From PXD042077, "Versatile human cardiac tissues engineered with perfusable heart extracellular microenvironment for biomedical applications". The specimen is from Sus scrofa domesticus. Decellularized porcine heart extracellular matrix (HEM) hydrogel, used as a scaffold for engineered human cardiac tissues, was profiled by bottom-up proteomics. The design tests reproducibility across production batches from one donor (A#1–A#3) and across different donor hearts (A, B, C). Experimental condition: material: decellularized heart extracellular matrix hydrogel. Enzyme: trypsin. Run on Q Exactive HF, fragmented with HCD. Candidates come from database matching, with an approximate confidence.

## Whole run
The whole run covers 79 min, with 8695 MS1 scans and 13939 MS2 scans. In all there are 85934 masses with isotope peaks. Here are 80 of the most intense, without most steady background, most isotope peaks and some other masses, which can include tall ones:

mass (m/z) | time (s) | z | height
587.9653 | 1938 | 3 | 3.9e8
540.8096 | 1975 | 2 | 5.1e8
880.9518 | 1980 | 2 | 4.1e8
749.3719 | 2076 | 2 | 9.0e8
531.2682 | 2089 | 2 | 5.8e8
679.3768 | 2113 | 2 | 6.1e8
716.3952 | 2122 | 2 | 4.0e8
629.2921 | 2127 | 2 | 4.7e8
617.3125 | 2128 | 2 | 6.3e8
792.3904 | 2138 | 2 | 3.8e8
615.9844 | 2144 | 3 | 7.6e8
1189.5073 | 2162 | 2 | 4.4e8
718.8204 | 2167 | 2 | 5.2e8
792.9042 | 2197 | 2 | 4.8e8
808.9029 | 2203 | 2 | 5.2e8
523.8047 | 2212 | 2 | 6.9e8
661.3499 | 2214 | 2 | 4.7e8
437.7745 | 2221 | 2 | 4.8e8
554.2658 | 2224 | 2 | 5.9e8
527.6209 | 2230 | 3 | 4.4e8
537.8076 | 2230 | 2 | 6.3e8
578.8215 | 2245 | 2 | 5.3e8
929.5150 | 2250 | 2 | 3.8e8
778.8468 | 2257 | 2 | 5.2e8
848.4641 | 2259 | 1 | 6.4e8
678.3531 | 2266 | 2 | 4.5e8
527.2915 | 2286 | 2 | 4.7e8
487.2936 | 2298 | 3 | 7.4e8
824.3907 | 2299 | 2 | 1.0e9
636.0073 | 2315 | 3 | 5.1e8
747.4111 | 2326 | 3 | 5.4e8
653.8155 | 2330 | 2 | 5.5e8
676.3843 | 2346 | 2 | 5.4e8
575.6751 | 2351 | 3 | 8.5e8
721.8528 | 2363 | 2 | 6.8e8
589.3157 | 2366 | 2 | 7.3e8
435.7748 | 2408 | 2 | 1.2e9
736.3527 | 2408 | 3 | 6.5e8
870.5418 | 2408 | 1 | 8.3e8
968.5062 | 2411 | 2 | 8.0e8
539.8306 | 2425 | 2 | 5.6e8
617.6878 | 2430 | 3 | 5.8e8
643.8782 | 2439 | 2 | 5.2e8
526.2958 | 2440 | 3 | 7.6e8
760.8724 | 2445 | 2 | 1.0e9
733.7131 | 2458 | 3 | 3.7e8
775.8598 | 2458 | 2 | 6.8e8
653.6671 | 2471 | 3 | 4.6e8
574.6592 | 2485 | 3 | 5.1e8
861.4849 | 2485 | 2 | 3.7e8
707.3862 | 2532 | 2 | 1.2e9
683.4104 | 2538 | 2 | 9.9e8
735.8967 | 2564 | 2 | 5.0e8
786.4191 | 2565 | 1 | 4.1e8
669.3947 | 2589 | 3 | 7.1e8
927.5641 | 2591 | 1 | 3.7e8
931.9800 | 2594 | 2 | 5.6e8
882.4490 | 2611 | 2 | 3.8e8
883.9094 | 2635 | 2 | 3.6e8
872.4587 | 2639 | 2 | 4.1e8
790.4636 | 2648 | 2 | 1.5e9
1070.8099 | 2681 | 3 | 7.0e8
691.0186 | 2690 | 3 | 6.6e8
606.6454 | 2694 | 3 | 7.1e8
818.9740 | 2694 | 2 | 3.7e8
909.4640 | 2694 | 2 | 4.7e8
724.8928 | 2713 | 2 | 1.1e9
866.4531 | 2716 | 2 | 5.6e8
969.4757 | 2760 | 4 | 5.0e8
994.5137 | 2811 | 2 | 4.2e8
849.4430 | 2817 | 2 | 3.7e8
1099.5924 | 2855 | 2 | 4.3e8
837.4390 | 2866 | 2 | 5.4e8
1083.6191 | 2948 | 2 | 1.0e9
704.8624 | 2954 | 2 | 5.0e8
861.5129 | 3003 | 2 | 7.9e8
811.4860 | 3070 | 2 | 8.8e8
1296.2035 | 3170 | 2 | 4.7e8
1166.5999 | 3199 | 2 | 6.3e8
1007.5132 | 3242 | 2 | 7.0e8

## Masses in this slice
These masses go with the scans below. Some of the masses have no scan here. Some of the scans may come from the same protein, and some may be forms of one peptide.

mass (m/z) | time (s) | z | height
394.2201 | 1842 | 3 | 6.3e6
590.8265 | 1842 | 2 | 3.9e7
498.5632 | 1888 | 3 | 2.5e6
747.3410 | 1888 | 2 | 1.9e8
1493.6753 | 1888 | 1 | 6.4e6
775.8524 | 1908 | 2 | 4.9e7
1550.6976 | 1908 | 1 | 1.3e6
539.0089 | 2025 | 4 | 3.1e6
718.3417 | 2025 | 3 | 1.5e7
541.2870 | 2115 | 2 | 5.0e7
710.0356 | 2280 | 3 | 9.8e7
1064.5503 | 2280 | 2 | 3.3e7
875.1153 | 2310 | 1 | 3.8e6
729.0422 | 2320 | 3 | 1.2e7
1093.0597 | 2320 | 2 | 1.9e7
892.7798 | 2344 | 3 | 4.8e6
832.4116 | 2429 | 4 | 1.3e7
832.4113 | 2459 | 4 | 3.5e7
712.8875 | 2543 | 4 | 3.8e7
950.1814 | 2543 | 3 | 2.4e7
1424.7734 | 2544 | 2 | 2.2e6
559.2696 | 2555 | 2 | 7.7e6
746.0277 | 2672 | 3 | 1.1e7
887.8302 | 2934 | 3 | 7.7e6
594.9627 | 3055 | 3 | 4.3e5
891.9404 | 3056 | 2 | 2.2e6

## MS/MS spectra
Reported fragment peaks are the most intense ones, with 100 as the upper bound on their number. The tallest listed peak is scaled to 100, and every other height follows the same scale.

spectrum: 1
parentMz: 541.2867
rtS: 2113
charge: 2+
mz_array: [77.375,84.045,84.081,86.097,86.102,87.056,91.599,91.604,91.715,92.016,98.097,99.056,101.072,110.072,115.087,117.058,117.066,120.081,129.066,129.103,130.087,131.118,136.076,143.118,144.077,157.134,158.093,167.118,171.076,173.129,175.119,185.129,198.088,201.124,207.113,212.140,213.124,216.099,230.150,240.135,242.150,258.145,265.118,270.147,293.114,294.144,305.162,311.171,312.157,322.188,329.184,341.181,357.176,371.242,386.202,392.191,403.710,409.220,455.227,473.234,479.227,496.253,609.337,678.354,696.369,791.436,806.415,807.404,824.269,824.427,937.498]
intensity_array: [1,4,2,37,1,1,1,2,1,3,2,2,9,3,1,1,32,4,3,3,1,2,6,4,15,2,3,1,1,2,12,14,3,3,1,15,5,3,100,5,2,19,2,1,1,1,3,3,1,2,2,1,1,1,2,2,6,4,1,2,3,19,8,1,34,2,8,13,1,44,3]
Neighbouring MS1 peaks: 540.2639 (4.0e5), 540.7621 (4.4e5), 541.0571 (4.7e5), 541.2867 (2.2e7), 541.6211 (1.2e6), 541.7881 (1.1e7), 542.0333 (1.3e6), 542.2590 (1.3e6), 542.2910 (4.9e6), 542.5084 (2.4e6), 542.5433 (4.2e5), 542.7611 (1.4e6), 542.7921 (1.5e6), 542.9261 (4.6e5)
Sequences that fit:
1. [Carbamidomethyl]-SLQSISSFR (70%)
2. other (30%)
Protein: Collagen alpha-2(VI) chain (A0A480W6C8), if the peptide is right
Matched peaks:
a_2 230.150
y_7 824.427
imm L/I 86.097
y_6 696.369
a_1 117.066
y_4 496.253
b_2 258.145
y_7-NH3 807.404
y_1 175.119
imm Q 101.072
y_5 609.337
y_7-H2O 806.415
y_7-H2O++ 403.710
b_2-H2O 240.135
y_3 409.220
imm Q-NH3 84.045
imm F 120.081
y_2-NH3 305.162
internal-SI 201.124
internal-QS-H2O 198.088
y_1-NH3 158.093
internal-QS 216.099
y_4-NH3 479.227
internal-LQS-H2O 311.171
b_3 386.202
y_2 322.188
y_3-NH3 392.191
internal-SI-CO 173.129
internal-LQS 329.184
internal-LQ 242.150
b_4 473.234
b_4-H2O 455.227
y_6-H2O 678.354

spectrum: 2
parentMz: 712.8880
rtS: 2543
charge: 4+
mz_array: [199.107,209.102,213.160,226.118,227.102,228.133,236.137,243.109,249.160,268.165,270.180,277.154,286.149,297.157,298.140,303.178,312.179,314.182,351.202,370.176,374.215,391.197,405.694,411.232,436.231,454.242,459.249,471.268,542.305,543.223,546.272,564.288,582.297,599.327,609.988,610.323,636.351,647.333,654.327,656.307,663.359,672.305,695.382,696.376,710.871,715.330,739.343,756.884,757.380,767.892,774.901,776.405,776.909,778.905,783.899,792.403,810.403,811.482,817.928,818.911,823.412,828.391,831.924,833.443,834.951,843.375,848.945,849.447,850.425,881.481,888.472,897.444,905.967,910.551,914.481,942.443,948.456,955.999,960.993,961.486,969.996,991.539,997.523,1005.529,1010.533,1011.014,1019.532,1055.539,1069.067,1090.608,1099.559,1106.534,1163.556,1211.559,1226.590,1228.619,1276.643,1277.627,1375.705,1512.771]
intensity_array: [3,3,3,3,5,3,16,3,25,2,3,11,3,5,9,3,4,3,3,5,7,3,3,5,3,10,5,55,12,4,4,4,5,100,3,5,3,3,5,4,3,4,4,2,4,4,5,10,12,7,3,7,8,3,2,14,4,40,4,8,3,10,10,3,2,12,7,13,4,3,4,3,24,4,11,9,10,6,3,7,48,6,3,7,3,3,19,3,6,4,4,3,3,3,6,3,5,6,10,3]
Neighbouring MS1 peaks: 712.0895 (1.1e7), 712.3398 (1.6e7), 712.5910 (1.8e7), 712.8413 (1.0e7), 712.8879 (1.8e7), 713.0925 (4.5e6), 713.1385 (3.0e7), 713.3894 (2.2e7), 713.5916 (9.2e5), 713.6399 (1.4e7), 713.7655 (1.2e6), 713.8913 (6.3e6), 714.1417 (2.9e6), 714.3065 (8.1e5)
Sequences that fit:
1. YLNSFSHVGTGIVHAINQVVLGAPAGAR (99%)
Protein: Collagen alpha-2(VI) chain (A0A480W6C8)
Matched peaks:
y_7 599.327
y_5 471.268
b_18++ 969.996
y_9 811.482
a_2 249.160
b_17++ 905.967
b_19++ 1019.532
y_5++ 236.137
b_15++ 792.403
b_25+++ 849.447
b_14++ isotope 757.380
y_6 542.305
b_2 277.154
b_13 1375.705
y_5-NH3 454.242
b_14++ 756.884
b_8 948.456
b_18-NH3++ 961.486
y_4 374.215
b_16++ 848.945
b_20++ 1069.067
b_12 1276.643
internal-GAPA 297.157
y_7-NH3 582.297
y_8-NH3 695.382
y_10 910.551
b_19-NH3++ 1011.014
y_3 303.178
internal-IV 213.160
internal-NQ 243.109
b_3 391.197
b_11 1163.556
b_18-H2O++ 960.993
internal-GAP 226.118
y_3-NH3 286.149
internal-HAIN 436.231
b_19-H2O++ 1010.533
b_17-NH3++ 897.444
b_14 1512.771
internal-LN 228.133
internal-GIV 270.180
internal-HA 209.102
b_10 1106.534
b_15-NH3++ 783.899

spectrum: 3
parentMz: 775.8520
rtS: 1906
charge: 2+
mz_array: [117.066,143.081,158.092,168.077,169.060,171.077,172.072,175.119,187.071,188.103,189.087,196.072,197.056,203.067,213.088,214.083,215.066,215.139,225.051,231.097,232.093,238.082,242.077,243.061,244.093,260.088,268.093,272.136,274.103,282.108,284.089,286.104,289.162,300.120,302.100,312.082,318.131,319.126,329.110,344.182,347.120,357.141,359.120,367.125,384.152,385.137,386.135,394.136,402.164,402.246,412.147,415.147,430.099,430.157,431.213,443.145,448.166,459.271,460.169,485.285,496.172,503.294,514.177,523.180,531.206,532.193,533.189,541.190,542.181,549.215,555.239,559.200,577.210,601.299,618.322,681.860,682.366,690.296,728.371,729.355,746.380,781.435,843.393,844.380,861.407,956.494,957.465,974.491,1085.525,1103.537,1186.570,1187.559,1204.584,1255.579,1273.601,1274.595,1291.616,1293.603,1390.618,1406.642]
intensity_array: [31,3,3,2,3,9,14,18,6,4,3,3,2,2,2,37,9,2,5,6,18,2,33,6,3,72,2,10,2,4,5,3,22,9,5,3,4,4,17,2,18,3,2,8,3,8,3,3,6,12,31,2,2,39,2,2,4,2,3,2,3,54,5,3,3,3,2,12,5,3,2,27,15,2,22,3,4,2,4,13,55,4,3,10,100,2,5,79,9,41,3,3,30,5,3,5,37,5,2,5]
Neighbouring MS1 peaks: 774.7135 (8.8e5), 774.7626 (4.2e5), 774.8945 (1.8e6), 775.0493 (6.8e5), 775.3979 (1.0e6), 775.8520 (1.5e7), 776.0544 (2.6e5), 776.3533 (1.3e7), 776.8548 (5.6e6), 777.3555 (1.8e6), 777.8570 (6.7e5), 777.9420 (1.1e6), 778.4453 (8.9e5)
Sequences that fit:
1. [Carbamidomethyl]-SDSTEIDQDTINR (90%)
Protein: Collagen alpha-2(VI) chain (A0A480W6C8)
Matched peaks:
y_7 861.407
y_8 974.491
b_2 260.088
y_6 746.380
y_4 503.294
y_9 1103.537
b_4-H2O 430.157
y_11 1291.616
b_2-H2O 242.077
a_1 117.066
y_10 1204.584
b_5-H2O 559.200
y_5 618.322
y_2 289.162
a_2 232.093
y_1 175.119
b_3 347.120
b_3-H2O 329.110
b_5 577.210
y_6-NH3 729.355
y_3 402.246
y_2-NH3 272.136
y_7-NH3 844.380
internal-STE-H2O 300.120
y_9-H2O 1085.525
internal-ST-H2O 171.077
internal-TE 231.097
y_12 1406.642
y_11-NH3 1274.595
y_8-NH3 957.465
y_6-H2O 728.371
b_4 448.166
internal-STE 318.131
a_3 319.126
internal-DQDT 460.169
y_7-H2O 843.393
y_11-H2O 1273.601
internal-ST 189.087
a_5 549.215
y_1-NH3 158.092
y_10-NH3 1187.559
internal-DQ 244.093
y_10-H2O 1186.570
internal-TE-H2O 213.088
internal-TI 215.139
internal-DS 203.067
internal-DQD 359.120
internal-TEI 344.182
y_5-NH3 601.299
b_6 690.296
internal-STEI 431.213
y_4-H2O 485.285

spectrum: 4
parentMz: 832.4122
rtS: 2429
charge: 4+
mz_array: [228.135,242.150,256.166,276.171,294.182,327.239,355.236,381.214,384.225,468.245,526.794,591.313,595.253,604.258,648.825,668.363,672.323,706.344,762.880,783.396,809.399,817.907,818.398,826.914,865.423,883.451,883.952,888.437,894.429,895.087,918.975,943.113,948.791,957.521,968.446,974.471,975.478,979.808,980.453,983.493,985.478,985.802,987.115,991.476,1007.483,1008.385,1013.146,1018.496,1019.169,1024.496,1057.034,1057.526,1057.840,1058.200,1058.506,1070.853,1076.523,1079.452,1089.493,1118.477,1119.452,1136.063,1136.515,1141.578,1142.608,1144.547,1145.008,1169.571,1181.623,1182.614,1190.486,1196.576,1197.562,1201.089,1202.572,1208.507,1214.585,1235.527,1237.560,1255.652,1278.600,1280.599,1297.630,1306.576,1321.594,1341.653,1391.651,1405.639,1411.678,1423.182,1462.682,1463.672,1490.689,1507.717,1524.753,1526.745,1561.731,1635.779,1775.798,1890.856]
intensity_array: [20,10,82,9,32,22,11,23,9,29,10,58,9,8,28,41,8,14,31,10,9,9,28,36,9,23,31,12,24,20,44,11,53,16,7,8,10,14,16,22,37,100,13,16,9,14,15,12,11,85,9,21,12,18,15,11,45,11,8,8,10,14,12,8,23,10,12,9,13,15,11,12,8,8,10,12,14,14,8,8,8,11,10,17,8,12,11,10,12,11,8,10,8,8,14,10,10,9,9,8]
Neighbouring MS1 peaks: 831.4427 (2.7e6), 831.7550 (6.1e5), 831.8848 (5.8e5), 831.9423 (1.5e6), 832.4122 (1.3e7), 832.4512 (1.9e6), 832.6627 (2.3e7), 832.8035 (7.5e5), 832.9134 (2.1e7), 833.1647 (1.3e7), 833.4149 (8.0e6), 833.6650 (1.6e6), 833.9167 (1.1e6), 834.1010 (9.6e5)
Sequences that fit:
1. VGVVQYSH[Carbamidomethyl]EGTFEAIQLDDERIDSLSSFK (65%)
2. VGVVQYSHE[Carbamidomethyl]GTFEAIQLDDERIDSLSSFK (5%)
3. other (30%)
Protein: Collagen alpha-2(VI) chain (A0A480W6C8), if the peptide is right
Matched peaks for the leading candidate:
y_26+++ 1024.496
b_3 256.166
y_10++ 591.313
y_24+++ 948.791
y_28+++ 1076.523
y_16++ 918.975
y_6 668.363
y_14++ 826.914
y_2 294.182
y_15++ isotope 883.952
y_13++ 762.880
y_4 468.245
y_11++ 648.825
y_14-NH3++ 818.398
y_23+++ 894.429
y_3 381.214
y_15++ 883.451
y_17++ 983.493
a_4 327.239
y_27+++ 1057.526
internal-VQ 228.135
y_25+++ 991.476
y_12++ 706.344
y_13 1524.753
b_11 1214.585
y_20++ 1136.063
y_10 1181.623
y_12 1411.678
b_11-H2O 1196.576
b_4 355.236
y_22++ 1297.630
y_9++ 526.794
b_14 1561.731
internal-IQ 242.150
y_7 783.396
y_18++ 1057.034
y_22+++ 865.423
y_14-NH3 1635.779
y_14-H2O++ 817.907
y_2-H2O 276.171
internal-GVVQ 384.225
b_18-NH3++ 1007.483
b_11-NH3 1197.562
b_13 1490.689
b_12-H2O++ 672.323
y_13-NH3 1507.717

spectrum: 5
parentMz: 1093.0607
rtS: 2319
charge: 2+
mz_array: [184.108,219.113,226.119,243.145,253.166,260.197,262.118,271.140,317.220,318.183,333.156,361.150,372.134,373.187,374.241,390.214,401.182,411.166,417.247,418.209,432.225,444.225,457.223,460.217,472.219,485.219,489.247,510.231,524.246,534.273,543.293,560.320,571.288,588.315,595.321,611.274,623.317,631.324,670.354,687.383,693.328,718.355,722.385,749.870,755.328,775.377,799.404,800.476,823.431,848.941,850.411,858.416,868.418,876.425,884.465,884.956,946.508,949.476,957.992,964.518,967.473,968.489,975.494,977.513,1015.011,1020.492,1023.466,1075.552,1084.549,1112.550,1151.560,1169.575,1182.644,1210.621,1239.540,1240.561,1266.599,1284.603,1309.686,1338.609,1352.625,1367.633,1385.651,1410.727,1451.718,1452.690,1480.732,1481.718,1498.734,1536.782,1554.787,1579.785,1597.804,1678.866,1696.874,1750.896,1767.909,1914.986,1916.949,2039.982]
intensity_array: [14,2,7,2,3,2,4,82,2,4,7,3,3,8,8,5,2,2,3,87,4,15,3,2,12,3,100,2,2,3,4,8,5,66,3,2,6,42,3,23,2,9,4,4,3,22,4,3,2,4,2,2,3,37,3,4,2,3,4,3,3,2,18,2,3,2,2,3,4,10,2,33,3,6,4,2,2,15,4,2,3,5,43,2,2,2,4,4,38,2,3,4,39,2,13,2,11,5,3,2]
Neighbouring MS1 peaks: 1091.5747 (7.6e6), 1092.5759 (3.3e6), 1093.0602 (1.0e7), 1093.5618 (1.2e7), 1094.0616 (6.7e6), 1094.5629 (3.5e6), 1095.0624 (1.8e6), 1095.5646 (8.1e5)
Sequences that fit:
1. [Carbamidomethyl]-VNFAVVITDGHVTGSPC[Carbamidomethyl]GGIK (70%)
2. other (30%)
Protein: Collagen alpha-2(VI) chain (A0A480W6C8), if the peptide is right
Matched peaks:
b_4 489.247
b_3 418.209
b_2 271.140
b_5 588.315
y_14 1385.651
y_6 631.324
y_16 1597.804
y_15 1498.734
y_9 876.425
y_12 1169.575
b_6 687.383
y_8 775.377
y_10 975.494
y_13 1284.603
y_17 1696.874
b_4-NH3 472.219
y_18 1767.909
y_11 1112.550
y_7 718.355
a_5 560.320
y_4 374.241
internal-NFA 333.156
b_11 1210.621
b_5-NH3 571.288
y_14-H2O 1367.633
y_19 1914.986
a_3 390.214
b_12 1309.686
y_16++ 799.404
y_17++ 848.941
internal-NF 262.118
y_15-NH3 1481.718
internal-NFAV 432.225
y_16-H2O 1579.785
y_15-H2O 1480.732
y_19++ 957.992
y_15++ 749.870
precursor-NH3++ 1084.549
internal-FAV 318.183
b_6-NH3 670.354
b_15 1554.787
internal-PC[Carbamidomethyl]GG 372.134
y_20++ 1015.011
y_5 534.273
y_19-NH3++ 949.476
y_18++ 884.465
internal-FAVV 417.247
internal-PC[Carbamidomethyl]GGI 485.219
b_13 1410.727
b_15-H2O 1536.782
y_3 317.220
y_12-H2O 1151.560
internal-TDGH 411.166
a_2 243.145
y_18-NH3 1750.896
b_3-NH3 401.182
internal-FA 219.113
y_14++ 693.328
y_2 260.197
y_9-H2O 858.416
y_17-H2O 1678.866
y_13-H2O 1266.599

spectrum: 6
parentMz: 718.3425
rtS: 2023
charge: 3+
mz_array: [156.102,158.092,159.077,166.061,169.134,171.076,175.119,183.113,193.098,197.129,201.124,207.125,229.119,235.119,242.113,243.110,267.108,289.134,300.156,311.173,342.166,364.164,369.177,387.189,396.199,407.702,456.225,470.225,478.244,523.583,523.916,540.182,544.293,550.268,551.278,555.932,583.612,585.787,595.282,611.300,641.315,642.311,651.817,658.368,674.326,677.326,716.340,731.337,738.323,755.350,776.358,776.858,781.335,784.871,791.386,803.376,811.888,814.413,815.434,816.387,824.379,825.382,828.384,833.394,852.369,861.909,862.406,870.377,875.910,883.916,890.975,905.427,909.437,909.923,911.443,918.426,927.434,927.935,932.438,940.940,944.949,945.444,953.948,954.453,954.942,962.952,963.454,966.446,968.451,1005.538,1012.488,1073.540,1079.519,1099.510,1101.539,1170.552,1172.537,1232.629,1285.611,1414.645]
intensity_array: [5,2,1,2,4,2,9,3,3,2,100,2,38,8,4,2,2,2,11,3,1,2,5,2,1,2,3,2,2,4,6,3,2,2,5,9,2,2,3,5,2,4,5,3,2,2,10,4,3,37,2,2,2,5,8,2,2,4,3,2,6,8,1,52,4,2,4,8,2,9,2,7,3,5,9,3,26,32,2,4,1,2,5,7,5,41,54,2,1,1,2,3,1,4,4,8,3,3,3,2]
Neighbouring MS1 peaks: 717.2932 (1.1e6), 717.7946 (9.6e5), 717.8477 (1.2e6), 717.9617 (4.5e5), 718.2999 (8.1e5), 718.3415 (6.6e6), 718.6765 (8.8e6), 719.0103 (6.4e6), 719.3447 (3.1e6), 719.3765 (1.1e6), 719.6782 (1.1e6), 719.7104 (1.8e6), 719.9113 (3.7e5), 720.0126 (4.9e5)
Sequences that fit:
1. DIASTPHELYRN[Deamidated]NYATMR (95%)
Protein: Collagen alpha-2(VI) chain (A0A480W6C8)
Matched peaks:
a_2 201.124
y_16++ isotope 963.454
y_13++ 833.394
y_16++ 962.952
b_2 229.119
y_6 755.350
y_15++ isotope 927.935
y_15++ 927.434
b_3 300.156
y_11++ 716.340
y_1 175.119
y_14++ 883.916
internal-PH 235.119
y_7 870.377
y_16-H2O++ isotope 954.453
y_12++ 784.871
y_10++ 651.817
y_16-H2O++ 953.948
b_4-H2O 369.177
y_7-H2O 852.369
y_6-NH3 738.323
y_10-NH3 1285.611
y_15-H2O++ 918.426
y_9++ 595.282
y_12-NH3++ isotope 776.858
y_2-NH3 289.134
y_4 478.244
internal-PHE 364.164
y_11-NH3 1414.645
y_1-NH3 158.092
y_5 641.315
b_4 387.189
y_12-NH3++ 776.358
internal-PH-CO 207.125
internal-HE 267.108
b_5-H2O 470.225
internal-AS 159.077

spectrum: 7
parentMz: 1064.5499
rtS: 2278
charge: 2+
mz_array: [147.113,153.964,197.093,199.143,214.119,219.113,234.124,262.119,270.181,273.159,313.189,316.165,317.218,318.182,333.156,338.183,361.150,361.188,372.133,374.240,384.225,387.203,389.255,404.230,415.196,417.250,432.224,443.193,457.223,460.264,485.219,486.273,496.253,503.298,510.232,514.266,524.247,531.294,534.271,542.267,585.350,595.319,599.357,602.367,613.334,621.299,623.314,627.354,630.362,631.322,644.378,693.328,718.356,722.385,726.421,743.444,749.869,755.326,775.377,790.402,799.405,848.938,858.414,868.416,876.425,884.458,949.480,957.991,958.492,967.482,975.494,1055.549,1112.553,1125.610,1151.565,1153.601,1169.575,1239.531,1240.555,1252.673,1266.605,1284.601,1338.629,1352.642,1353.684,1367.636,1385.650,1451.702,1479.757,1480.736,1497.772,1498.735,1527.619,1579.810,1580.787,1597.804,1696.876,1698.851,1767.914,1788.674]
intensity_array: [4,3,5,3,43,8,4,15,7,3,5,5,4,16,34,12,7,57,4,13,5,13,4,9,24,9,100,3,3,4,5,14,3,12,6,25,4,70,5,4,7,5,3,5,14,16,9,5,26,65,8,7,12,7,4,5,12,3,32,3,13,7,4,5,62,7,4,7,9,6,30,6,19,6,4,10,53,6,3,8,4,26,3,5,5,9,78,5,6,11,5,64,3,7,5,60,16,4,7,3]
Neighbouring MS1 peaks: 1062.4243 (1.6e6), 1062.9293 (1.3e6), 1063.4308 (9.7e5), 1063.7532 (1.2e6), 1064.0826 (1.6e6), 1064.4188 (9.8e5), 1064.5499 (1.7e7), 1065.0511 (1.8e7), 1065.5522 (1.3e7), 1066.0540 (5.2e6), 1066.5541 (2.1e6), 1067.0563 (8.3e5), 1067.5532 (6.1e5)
Sequences that fit:
1. VNFAVVITDGHVTGSPC[Carbamidomethyl]GGIK (99%)
Protein: Collagen alpha-2(VI) chain (A0A480W6C8)
Matched peaks:
b_4 432.224
y_14 1385.650
b_5 531.294
y_6 631.322
y_15 1498.735
y_9 876.425
y_16 1597.804
b_3 361.188
y_12 1169.575
b_2 214.119
internal-NFA 333.156
y_8 775.377
y_10 975.494
b_6 630.362
y_13 1284.601
b_5-NH3 514.266
b_4-NH3 415.196
y_11 1112.553
y_17 1696.876
internal-FAV 318.182
internal-NF 262.119
b_6-NH3 613.334
y_16++ 799.405
y_4 374.240
y_7 718.356
a_5 503.298
y_15++ 749.869
internal-HVT 338.183
b_15-NH3 1480.736
b_11 1153.601
y_14-H2O 1367.636
y_19++ isotope 958.492
a_4 404.230
internal-FAVV 417.250
internal-FA 219.113
b_12 1252.673
y_17++ 848.938
y_18 1767.914
y_18++ 884.458
internal-AVV 270.181
y_14++ 693.328
y_19++ 957.991
a_11 1125.610
precursor-H2O++ 1055.549
b_15-H2O 1479.757
b_15 1497.772
a_6 602.367
internal-PC[Carbamidomethyl]GGI 485.219
y_16-NH3 1580.787
b_7 743.444
b_2-NH3 197.093
y_5 534.271
internal-NF-CO 234.124
y_19-NH3++ 949.480
y_12-H2O 1151.565
y_3 317.218
b_7-NH3 726.421
y_1 147.113
y_9-H2O 858.414
internal-PC[Carbamidomethyl]GG 372.133
y_16-H2O++ 790.402
internal-VV 199.143

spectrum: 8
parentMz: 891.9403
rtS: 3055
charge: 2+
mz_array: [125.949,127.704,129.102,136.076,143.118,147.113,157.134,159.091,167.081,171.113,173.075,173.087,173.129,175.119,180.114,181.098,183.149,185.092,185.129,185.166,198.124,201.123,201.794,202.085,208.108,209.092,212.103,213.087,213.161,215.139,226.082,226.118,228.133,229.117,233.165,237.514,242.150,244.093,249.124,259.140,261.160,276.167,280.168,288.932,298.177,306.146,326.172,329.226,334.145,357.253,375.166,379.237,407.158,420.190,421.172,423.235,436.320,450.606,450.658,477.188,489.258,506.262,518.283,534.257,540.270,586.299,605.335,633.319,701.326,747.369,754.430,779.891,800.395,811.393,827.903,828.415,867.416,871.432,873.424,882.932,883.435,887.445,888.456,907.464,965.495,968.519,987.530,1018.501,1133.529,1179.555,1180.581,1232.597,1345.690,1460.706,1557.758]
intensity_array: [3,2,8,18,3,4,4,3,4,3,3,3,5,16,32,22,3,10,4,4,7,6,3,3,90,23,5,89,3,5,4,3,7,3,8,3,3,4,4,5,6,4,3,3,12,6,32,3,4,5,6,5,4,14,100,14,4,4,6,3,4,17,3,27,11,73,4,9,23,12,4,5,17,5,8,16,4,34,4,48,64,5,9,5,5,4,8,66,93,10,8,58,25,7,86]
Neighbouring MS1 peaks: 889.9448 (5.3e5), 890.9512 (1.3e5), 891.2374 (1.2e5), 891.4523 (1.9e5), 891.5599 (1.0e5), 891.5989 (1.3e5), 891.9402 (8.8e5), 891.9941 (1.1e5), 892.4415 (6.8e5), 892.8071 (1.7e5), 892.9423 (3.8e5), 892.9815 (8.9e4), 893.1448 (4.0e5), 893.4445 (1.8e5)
Sequences that fit:
1. QPPDLVDFAVDYFTR (99%)
Protein: cAMP-dependent protein kinase type II-alpha regulatory subunit (PRKAR2A, C1PIG4)
Matched peaks:
b_4-NH3 421.172
y_9 1133.529
b_2-H2O 208.108
internal-PD 213.087
y_13 1557.758
y_4 586.299
y_8 1018.501
precursor-H2O++ isotope 883.435
y_10 1232.597
precursor-H2O++ 882.932
y_7 871.432
internal-PDL 326.172
b_5-NH3 534.257
y_11 1345.690
b_2-NH3 209.092
y_5 701.326
imm Y 136.076
y_6 800.395
y_1 175.119
b_4-H2O 420.190
y_3 423.235
b_7-H2O 747.369
internal-PDLVD 540.270
internal-PD-CO 185.092
b_6-NH3 633.319
y_14++ 827.903
y_12 1460.706
a_2 198.124
internal-DL-CO 201.123
b_3-NH3 306.146
y_2-NH3 259.140
internal-LV-CO 185.166
internal-FT 249.124
y_2 276.167
b_2 226.118
internal-LV 213.161
internal-DL 229.117
internal-AV 171.113
internal-AV-CO 143.118

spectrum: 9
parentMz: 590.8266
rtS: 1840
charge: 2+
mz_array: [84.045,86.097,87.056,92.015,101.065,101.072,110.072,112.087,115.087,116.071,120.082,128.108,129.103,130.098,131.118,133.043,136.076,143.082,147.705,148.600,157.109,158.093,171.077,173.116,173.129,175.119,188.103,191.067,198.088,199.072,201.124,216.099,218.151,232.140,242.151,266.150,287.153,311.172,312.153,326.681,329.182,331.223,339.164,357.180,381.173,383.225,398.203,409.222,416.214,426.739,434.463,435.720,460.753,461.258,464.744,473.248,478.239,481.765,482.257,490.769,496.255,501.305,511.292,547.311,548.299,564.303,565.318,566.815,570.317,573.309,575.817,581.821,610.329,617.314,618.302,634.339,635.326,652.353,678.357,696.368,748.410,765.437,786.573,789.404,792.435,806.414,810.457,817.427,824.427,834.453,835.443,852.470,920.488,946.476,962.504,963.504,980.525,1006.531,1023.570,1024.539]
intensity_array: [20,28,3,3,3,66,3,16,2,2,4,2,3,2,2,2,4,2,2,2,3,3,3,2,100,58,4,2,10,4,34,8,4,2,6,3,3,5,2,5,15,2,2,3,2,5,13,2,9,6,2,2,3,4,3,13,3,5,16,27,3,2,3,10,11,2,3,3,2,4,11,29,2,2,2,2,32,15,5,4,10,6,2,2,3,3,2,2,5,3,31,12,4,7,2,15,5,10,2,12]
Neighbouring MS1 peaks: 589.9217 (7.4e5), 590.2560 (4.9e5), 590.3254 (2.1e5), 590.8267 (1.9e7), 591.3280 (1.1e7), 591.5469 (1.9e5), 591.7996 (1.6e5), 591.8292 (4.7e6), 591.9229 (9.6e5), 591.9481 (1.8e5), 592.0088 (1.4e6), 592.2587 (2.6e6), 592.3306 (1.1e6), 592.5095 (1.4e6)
Sequences that fit:
1. SLQSISSFRR (99%)
Protein: Collagen alpha-2(VI) chain (A0A480W6C8)
Matched peaks:
a_2 173.129
imm Q 101.072
y_1 175.119
b_2 201.124
y_5-NH3 635.326
y_7-NH3 835.443
precursor-H2O++ 581.821
imm L/I 86.097
y_8++ 490.769
imm Q-NH3 84.045
y_8-NH3++ 482.257
imm R-NH3 112.087
b_3 329.182
y_5 652.353
y_8-NH3 963.504
b_4-H2O 398.203
y_7 852.470
y_4-NH3 548.299
y_9++ 547.311
internal-QS-H2O 198.088
y_6-NH3 748.410
b_9 1006.531
b_4 416.214
internal-QS 216.099
y_7++ 426.739
y_6 765.437
internal-LQ 242.151
y_6++ 383.225
y_8-H2O++ 481.765
b_3-H2O 311.172
y_5++ 326.681
y_8 980.525
y_3-NH3 461.258
internal-QS-CO 188.103
imm F 120.082
y_4 565.318
y_1-NH3 158.093
internal-SSFR 478.239
b_5-H2O 511.292
y_7-H2O 834.453
y_1-H2O 157.109
y_5-H2O 634.339
b_3-NH3 312.153
y_2 331.223

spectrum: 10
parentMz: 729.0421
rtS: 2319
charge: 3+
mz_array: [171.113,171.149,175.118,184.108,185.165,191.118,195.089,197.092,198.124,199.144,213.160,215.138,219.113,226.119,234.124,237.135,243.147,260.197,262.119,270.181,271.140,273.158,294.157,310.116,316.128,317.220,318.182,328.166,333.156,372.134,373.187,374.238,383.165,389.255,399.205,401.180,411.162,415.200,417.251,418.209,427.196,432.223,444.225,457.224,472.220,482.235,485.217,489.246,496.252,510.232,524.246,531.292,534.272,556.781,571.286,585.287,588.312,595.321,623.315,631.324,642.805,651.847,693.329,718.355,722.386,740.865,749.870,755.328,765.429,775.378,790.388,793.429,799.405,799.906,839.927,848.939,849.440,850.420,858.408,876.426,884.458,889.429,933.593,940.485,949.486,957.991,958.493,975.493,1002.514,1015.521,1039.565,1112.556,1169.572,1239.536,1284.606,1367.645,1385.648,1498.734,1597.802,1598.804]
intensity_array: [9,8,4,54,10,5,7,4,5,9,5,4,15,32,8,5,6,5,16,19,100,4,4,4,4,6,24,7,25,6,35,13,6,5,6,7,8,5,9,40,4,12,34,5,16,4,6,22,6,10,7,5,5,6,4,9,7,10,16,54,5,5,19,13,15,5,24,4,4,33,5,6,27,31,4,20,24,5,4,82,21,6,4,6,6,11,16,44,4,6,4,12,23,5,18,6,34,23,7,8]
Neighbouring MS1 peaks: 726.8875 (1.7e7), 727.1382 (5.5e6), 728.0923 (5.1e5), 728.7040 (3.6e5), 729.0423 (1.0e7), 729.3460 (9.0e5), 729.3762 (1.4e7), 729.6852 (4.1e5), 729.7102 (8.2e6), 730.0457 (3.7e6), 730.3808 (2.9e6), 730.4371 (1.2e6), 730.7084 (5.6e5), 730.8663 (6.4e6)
Sequences that fit:
1. [Carbamidomethyl]-VNFAVVITDGHVTGSPC[Carbamidomethyl]GGIK (50%)
2. other (50%)
Protein: Collagen alpha-2(VI) chain (A0A480W6C8), if the peptide is right
Matched peaks:
b_2 271.140
y_9 876.426
y_6 631.324
y_10 975.493
b_3 418.209
y_14 1385.648
y_8 775.378
y_16++ isotope 799.906
y_16++ 799.405
internal-NFA 333.156
y_17++ isotope 849.440
y_15++ 749.870
internal-FAV 318.182
y_12 1169.572
y_15 1498.734
b_4 489.246
y_18++ 884.458
y_17++ 848.939
y_14++ 693.329
internal-AVV 270.181
y_13 1284.606
internal-NF 262.119
y_19++ isotope 958.493
b_4-NH3 472.220
internal-FA 219.113
y_4 374.238
y_7 718.355
y_11 1112.556
internal-NFAV 432.223
y_19++ 957.991
internal-VI-CO 185.165
internal-AV 171.113
internal-VV 199.144
y_12++ 585.287
internal-FAVV 417.251
y_16 isotope 1598.804
internal-NF-CO 234.124
internal-TDGH 411.162
internal-VV-CO 171.149
y_16 1597.802
internal-GH 195.089
b_3-NH3 401.180
b_5 588.312
y_19-NH3++ 949.486
internal-PC[Carbamidomethyl]GGI 485.217
internal-PC[Carbamidomethyl]GG 372.134
a_2 243.147
y_3 317.220
y_11++ 556.781
y_14-H2O 1367.645
internal-VI 213.160
y_15-H2O++ 740.865
y_13++ 642.805
y_2 260.197
internal-FA-CO 191.118
internal-HV 237.135
y_5 534.272
y_9-H2O 858.408
internal-DGH 310.116
y_17-H2O++ 839.927
internal-GHV 294.157
internal-IT 215.138
b_5-NH3 571.286

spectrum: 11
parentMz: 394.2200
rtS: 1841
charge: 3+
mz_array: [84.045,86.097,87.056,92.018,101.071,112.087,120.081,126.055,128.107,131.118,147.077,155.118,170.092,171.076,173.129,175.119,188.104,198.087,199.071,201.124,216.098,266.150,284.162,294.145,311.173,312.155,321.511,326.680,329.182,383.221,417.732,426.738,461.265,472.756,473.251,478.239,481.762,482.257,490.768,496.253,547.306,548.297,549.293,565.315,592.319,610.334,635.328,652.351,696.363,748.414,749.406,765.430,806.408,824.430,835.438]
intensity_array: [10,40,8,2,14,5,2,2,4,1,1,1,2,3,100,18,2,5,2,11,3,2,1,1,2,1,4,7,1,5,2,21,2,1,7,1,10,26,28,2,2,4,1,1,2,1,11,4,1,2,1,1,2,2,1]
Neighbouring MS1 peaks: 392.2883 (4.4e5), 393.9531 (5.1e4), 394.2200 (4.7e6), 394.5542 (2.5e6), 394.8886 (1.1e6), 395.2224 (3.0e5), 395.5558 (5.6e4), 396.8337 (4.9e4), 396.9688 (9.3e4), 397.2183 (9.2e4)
The same neutral mass as scan 9, in a different charge state and at about the same time. Recurring here: scan 9's y_4, y_5, y_5++, y_6, y_6++, y_7++, y_8++ and y_9++.
Sequences that fit:
1. SLQSISSFRR (99%)
Protein: Collagen alpha-2(VI) chain (A0A480W6C8)
Matched peaks:
a_2 173.129
imm L/I 86.097
y_8++ 490.768
y_8-NH3++ 482.257
y_7++ 426.738
y_1 175.119
imm Q 101.071
y_5-NH3 635.328
b_2 201.124
imm Q-NH3 84.045
y_8-H2O++ 481.762
y_5++ 326.680
imm R-NH3 112.087
y_6++ 383.221
internal-QS-H2O 198.087
y_5 652.351
y_4-NH3 548.297
internal-QS 216.098
internal-QS-CO 188.104
y_3-NH3 461.265
imm F 120.081
y_6-NH3 748.414
b_3-H2O 311.173
y_7-H2O++ 417.732
y_9++ 547.306
y_7-NH3 835.438
b_3 329.182
internal-SSFR 478.239
y_6 765.430
y_4 565.315
b_3-NH3 312.155

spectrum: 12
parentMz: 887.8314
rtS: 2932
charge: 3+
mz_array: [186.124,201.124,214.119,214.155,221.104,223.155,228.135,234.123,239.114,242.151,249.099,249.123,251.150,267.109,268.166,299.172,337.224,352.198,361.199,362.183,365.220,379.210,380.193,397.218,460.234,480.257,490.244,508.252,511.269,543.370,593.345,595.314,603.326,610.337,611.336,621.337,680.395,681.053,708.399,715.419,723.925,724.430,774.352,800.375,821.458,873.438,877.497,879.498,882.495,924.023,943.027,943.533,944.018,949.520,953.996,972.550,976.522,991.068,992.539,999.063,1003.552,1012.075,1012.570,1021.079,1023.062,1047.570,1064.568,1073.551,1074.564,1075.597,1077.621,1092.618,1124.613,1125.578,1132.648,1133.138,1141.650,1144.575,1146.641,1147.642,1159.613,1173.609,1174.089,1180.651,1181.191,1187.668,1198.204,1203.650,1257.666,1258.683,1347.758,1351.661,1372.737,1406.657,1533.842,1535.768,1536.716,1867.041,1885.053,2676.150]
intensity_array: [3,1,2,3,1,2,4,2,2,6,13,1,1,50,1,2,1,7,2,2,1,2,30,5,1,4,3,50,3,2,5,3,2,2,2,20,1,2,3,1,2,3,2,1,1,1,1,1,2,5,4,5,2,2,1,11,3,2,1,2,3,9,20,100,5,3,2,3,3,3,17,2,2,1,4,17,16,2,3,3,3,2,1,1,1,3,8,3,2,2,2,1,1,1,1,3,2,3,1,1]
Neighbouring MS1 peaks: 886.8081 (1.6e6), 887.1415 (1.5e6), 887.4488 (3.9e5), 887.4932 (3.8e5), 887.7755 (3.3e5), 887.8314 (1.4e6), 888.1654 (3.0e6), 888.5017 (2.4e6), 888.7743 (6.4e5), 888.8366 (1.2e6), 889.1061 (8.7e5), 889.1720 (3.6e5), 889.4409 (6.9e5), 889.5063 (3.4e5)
Sequences that fit:
1. [Acetyl]-SHIQIPPGLTELLQGYTVEVLRR (90%)
Protein: cAMP-dependent protein kinase type II-alpha regulatory subunit (PRKAR2A, C1PIG4)
Matched peaks:
y_18++ 1021.079
b_2 267.109
b_4 508.252
b_3 380.193
b_5 621.337
y_18-NH3++ 1012.570
y_19++ 1077.621
y_20-NH3++ 1133.138
y_20++ 1141.650
b_2-H2O 249.099
y_17++ 972.550
y_18-H2O++ 1012.075
a_3 352.198
internal-IQ 242.151
y_16++ 924.023
a_5 593.345
a_4 480.257
y_20-H2O++ 1132.648
y_9-NH3 1075.597
b_4-H2O 490.244
internal-IQ-CO 214.155
y_10-NH3 1203.650
y_12++ isotope 724.430
internal-PPGLTE 595.314
internal-HIQ 379.210
b_3-H2O 362.183
y_12++ 723.925
b_5-H2O 603.326
a_2 239.114
y_4 543.370
y_9 1092.618
internal-LQG 299.172
internal-HI-CO 223.155
y_12-NH3++ 715.419
internal-HI 251.150
internal-PGL 268.166
internal-IPPG 365.220
internal-TV 201.124

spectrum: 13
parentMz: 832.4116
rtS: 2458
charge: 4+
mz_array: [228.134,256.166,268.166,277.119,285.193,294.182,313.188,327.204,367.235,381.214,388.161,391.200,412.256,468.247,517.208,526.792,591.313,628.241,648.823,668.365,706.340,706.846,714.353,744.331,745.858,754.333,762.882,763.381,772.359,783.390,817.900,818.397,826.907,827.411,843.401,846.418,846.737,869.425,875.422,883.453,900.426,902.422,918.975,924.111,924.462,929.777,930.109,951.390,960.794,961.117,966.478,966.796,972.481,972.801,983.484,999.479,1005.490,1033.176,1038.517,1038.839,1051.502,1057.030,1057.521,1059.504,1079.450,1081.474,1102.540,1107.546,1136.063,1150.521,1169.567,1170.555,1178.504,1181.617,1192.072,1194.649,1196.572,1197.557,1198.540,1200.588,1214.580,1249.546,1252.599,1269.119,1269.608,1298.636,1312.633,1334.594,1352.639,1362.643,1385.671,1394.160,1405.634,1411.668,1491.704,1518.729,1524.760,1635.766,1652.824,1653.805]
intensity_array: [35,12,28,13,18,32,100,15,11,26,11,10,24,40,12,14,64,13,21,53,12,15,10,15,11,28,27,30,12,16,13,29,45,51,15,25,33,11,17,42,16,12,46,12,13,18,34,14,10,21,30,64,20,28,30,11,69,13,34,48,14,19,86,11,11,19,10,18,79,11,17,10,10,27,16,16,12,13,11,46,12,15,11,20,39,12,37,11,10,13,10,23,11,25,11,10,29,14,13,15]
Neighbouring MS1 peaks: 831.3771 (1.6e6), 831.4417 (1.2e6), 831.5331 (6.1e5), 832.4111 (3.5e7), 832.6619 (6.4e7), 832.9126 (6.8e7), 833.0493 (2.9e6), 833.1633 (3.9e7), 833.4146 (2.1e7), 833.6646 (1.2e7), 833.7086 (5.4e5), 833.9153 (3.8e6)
Sequences that fit:
1. [Carbamidomethyl]-VGVVQYSHEGTFEAIQLDDERIDSLSSFK (35%)
2. other (65%)
Protein: Collagen alpha-2(VI) chain (A0A480W6C8), if the peptide is right
Matched peaks:
b_3 313.188
y_28+++ 1057.521
y_20++ 1136.063
y_26+++ 1005.490
y_10++ 591.313
y_6 668.365
y_14++ isotope 827.411
y_21++ 1200.588
y_16++ 918.975
y_14++ 826.907
y_15++ 883.453
y_4 468.247
y_23++ 1312.633
internal-VQ 228.134
y_24+++ isotope 930.109
y_27+++ 1038.517
y_2 294.182
y_13++ isotope 763.381
y_17++ 983.484
y_14-NH3++ 818.397
y_13 1524.760
y_10 1181.617
y_13++ 762.882
y_3 381.214
y_12 1411.668
y_22+++ 846.418
b_4 412.256
y_24++ 1394.160
y_11++ 648.823
y_22++ 1269.119
y_18++ 1057.030
y_19++ 1107.546
a_3 285.193
y_24+++ 929.777
y_23+++ 875.422
y_21-NH3++ 1192.072
y_7 783.390
y_12++ isotope 706.846
internal-VVQ 327.204
y_9++ 526.792
internal-FE 277.119
y_14 1652.824
y_14-H2O++ 817.900
b_11-NH3 1197.557
b_14-H2O++ 772.359
y_12++ 706.340
b_11-H2O 1196.572
internal-GVV 256.166
b_11 1214.580
internal-YSHE 517.208
b_13++ 745.858
internal-YSH 388.161
internal-VQY 391.200

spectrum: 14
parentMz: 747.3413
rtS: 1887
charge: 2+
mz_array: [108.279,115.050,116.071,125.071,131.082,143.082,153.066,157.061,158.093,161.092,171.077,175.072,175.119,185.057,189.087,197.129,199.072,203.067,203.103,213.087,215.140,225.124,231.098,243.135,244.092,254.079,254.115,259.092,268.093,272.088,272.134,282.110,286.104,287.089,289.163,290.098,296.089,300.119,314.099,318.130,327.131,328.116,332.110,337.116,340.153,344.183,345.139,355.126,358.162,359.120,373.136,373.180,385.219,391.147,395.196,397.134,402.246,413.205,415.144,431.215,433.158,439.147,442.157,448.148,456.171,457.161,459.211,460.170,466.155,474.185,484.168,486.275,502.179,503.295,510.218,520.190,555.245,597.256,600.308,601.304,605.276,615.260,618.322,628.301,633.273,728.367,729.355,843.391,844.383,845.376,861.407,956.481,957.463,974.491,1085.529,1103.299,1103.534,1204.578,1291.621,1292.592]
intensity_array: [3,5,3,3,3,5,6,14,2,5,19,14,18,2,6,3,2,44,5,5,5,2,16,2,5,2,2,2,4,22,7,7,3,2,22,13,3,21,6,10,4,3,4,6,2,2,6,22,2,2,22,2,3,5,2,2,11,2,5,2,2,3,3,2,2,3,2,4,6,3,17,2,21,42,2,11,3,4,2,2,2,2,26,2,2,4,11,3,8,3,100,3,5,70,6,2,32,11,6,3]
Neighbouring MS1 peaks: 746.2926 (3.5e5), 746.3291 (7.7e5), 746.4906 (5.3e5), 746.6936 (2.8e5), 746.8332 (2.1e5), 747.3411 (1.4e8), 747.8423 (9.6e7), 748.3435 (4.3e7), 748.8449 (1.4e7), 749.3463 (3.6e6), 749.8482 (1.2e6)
Against scan 3, the neutral mass is about 57.02 Da lighter. The peaks in common include scan 3's y_3, y_4, y_5, y_7, y_8, y_9, y_10 and y_11. Moved by the same mass: scan 3's b_2 to 203.067, b_3 to 290.098, b_4 to 391.147, b_5 to 520.190, b_6 to 633.273.
Sequences that fit:
1. SDSTEIDQDTINR (99%)
Protein: Collagen alpha-2(VI) chain (A0A480W6C8)
Matched peaks:
y_7 861.407
y_8 974.491
b_2 203.067
y_4 503.295
y_9 1103.534
y_5 618.322
b_4-H2O 373.136
b_3-H2O 272.088
y_2 289.163
b_5-H2O 502.179
internal-STE-H2O 300.119
internal-ST-H2O 171.077
y_1 175.119
internal-TE 231.098
a_2 175.072
b_3 290.098
y_3 402.246
y_6-NH3 729.355
y_10 1204.578
b_5 520.190
internal-STE 318.130
y_7-NH3 844.383
y_2-NH3 272.134
y_9-H2O 1085.529
y_11 1291.621
internal-ST 189.087
internal-QDT 345.139
internal-DQ 244.092
internal-TE-H2O 213.087
internal-TE-CO 203.103
internal-TI 215.140
internal-ST-CO 161.092
b_4 391.147
y_8-NH3 957.463
internal-QDT-H2O 327.131
y_6-H2O 728.367
internal-DQDT 460.170
y_8-H2O 956.481
internal-TI-H2O 197.129
y_7-H2O 843.391
y_3-NH3 385.219
internal-EI 243.135
internal-TEID 459.211
internal-DQD 359.120
y_1-NH3 158.093
b_2-H2O 185.057
internal-EI-H2O 225.124
internal-TEI 344.183
b_6-H2O 615.260
b_6 633.273
internal-DSTE 433.158
internal-STEI 431.215
y_5-H2O 600.308
internal-EID 358.162
a_6 605.276
internal-EID-H2O 340.153

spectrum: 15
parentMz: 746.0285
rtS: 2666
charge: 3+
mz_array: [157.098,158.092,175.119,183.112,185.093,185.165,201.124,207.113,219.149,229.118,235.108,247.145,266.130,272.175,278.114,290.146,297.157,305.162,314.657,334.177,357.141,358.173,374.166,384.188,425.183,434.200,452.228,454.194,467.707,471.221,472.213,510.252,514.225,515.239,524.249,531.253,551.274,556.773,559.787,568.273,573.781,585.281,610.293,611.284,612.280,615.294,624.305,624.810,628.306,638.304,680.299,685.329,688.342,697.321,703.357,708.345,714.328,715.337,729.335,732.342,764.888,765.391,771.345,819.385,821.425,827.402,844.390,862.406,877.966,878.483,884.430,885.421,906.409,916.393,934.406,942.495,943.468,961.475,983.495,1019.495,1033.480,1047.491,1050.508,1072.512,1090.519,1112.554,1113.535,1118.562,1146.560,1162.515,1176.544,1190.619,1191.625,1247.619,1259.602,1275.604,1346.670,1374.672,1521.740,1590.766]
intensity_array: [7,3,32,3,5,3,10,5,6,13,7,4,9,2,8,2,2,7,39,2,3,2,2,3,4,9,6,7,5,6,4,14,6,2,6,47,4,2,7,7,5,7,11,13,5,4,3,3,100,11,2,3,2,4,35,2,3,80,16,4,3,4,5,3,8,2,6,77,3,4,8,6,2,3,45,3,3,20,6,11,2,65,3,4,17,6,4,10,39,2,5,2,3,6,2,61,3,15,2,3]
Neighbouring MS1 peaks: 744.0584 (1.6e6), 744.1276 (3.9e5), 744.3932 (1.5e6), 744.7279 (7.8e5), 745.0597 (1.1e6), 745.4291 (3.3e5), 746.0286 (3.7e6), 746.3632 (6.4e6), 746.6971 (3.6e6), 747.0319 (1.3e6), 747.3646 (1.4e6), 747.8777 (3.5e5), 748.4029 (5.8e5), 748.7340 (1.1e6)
Sequences that fit:
1. [Carbamidomethyl]-YGGLHFSDLVEVFSPPGSDR (40%)
2. YGGLH[Carbamidomethyl]FSDLVEVFSPPGSDR (25%)
3. other (35%)
Protein: Collagen alpha-2(VI) chain (A0A480W6C8), if the peptide is right
Matched peaks for the leading candidate:
y_6 628.306
y_7 715.337
y_8 862.406
b_9 1047.491
b_11 1275.604
y_5 531.253
b_8 934.406
y_6++ 314.657
b_10 1146.560
y_1 175.119
y_9 961.475
y_10 1090.519
b_12 1374.672
y_6-NH3 611.284
internal-DL 229.118
y_6-H2O 610.293
a_9 1019.495
b_11++ 638.304
a_10 1118.562
internal-DL-CO 201.124
y_4 434.200
y_5++ 266.130
b_2 278.114
internal-SP-CO 157.098
internal-FS 235.108
internal-PPGSD 454.194
b_5 585.281
y_5-NH3 514.225
y_8-H2O 844.390
b_9++ 524.249
internal-VF-CO 219.149
internal-FS-CO 207.113
b_10++ 573.781
internal-SP 185.093
b_8++ 467.707
y_7-H2O 697.321
b_6 732.342
y_10-H2O 1072.512
internal-VF 247.145
y_1-NH3 158.092
a_12 1346.670
b_7 819.385
internal-PGSD 357.141
b_8-H2O 916.393
b_14-H2O 1590.766
y_9-H2O 943.468
a_8 906.409
y_2 290.146
y_7++ 358.173
b_9-H2O++ 515.239
internal-VFS 334.177
b_13 1521.740

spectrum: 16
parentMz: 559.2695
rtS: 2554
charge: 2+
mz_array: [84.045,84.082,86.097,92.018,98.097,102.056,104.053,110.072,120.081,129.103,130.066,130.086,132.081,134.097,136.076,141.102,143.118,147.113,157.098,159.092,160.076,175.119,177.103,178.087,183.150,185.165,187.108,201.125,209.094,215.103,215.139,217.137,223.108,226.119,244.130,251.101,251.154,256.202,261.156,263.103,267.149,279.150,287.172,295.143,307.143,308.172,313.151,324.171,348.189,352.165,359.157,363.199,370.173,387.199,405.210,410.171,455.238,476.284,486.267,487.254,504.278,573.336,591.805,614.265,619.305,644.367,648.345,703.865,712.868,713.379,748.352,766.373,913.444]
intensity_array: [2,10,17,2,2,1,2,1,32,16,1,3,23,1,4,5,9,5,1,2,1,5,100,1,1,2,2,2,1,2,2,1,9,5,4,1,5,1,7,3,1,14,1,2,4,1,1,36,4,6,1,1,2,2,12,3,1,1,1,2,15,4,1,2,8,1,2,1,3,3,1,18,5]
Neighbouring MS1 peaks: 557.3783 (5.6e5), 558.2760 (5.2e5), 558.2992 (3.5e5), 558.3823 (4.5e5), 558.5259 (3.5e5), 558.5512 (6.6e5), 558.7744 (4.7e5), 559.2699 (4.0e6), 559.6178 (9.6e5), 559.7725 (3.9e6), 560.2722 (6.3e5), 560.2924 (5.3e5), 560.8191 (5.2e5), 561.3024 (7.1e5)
Sequences that fit:
1. [Carbamidomethyl]-FFFDVGSNK (90%)
Protein: Purine rich element binding protein A (A0A8D1NXN7)
Matched peaks:
a_1 177.103
a_2 324.171
imm F 120.081
y_7 766.373
y_1-H2O 129.103
y_5 504.278
y_4 405.210
imm K-NH3 84.082
y_6 619.305
y_2 261.156
b_2 352.165
y_1 147.113
y_8 913.444
y_3 348.189
y_2-NH3 244.130
internal-FFD 410.171
internal-FD 263.103
y_1-NH3 130.086
internal-DV 215.103
internal-DV-CO 187.108
y_5-NH3 487.254
internal-FF 295.143
b_4 614.265
y_4-H2O 387.199
internal-DVGS 359.157
internal-FF-CO 267.149
y_5-H2O 486.267
internal-VG 157.098

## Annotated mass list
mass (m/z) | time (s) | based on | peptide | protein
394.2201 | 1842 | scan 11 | SLQSISSFRR | Collagen alpha-2(VI) chain (A0A480W6C8)
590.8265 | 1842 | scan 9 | SLQSISSFRR | Collagen alpha-2(VI) chain (A0A480W6C8)
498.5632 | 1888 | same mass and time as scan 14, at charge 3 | SDSTEIDQDTINR | Collagen alpha-2(VI) chain (A0A480W6C8)
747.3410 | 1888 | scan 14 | SDSTEIDQDTINR | Collagen alpha-2(VI) chain (A0A480W6C8)
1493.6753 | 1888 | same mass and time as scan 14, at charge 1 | SDSTEIDQDTINR | Collagen alpha-2(VI) chain (A0A480W6C8)
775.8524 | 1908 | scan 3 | [Carbamidomethyl]-SDSTEIDQDTINR | Collagen alpha-2(VI) chain (A0A480W6C8)
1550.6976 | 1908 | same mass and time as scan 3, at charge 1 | [Carbamidomethyl]-SDSTEIDQDTINR | Collagen alpha-2(VI) chain (A0A480W6C8)
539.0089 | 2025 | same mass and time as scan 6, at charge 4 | DIASTPHELYRN[Deamidated]NYATMR | Collagen alpha-2(VI) chain (A0A480W6C8)
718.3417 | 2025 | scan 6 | DIASTPHELYRN[Deamidated]NYATMR | Collagen alpha-2(VI) chain (A0A480W6C8)
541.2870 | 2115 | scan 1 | [Carbamidomethyl]-SLQSISSFR (uncertain) | Collagen alpha-2(VI) chain (A0A480W6C8), if the peptide is right
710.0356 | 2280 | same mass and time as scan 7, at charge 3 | VNFAVVITDGHVTGSPC[Carbamidomethyl]GGIK | Collagen alpha-2(VI) chain (A0A480W6C8)
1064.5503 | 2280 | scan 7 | VNFAVVITDGHVTGSPC[Carbamidomethyl]GGIK | Collagen alpha-2(VI) chain (A0A480W6C8)
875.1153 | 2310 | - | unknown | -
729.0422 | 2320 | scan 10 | [Carbamidomethyl]-VNFAVVITDGHVTGSPC[Carbamidomethyl]GGIK (only a guess) | Collagen alpha-2(VI) chain (A0A480W6C8), if the peptide is right
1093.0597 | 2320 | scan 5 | [Carbamidomethyl]-VNFAVVITDGHVTGSPC[Carbamidomethyl]GGIK (uncertain) | Collagen alpha-2(VI) chain (A0A480W6C8), if the peptide is right
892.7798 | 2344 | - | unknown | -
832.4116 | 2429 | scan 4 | VGVVQYSH[Carbamidomethyl]EGTFEAIQLDDERIDSLSSFK (uncertain) | Collagen alpha-2(VI) chain (A0A480W6C8), if the peptide is right
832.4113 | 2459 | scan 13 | [Carbamidomethyl]-VGVVQYSHEGTFEAIQLDDERIDSLSSFK (only a guess) | Collagen alpha-2(VI) chain (A0A480W6C8), if the peptide is right
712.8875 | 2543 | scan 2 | YLNSFSHVGTGIVHAINQVVLGAPAGAR | Collagen alpha-2(VI) chain (A0A480W6C8)
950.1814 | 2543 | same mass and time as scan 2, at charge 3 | YLNSFSHVGTGIVHAINQVVLGAPAGAR | Collagen alpha-2(VI) chain (A0A480W6C8)
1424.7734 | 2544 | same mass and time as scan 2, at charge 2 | YLNSFSHVGTGIVHAINQVVLGAPAGAR | Collagen alpha-2(VI) chain (A0A480W6C8)
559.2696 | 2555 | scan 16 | [Carbamidomethyl]-FFFDVGSNK | Purine rich element binding protein A (A0A8D1NXN7)
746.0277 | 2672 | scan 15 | [Carbamidomethyl]-YGGLHFSDLVEVFSPPGSDR (only a guess) | Collagen alpha-2(VI) chain (A0A480W6C8), if the peptide is right
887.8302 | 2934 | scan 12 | [Acetyl]-SHIQIPPGLTELLQGYTVEVLRR | PRKAR2A
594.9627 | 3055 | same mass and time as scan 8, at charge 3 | QPPDLVDFAVDYFTR | PRKAR2A
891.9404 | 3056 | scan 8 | QPPDLVDFAVDYFTR | PRKAR2A

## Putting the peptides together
- Scans 2, 3, 6, 7, 9, 11 and 14: 5 peptides of Collagen alpha-2(VI) chain (A0A480W6C8). These scans cover residues 129-138, 162-182, 211-241 and 918-945 of its 1027 residues. Scans 1, 4, 5, 10, 13 and 15 may belong here too.
- Scans 8 and 12: 2 peptides of cAMP-dependent protein kinase type II-alpha regulatory subunit (PRKAR2A, C1PIG4). These scans cover residues 2-39 of its 401 residues.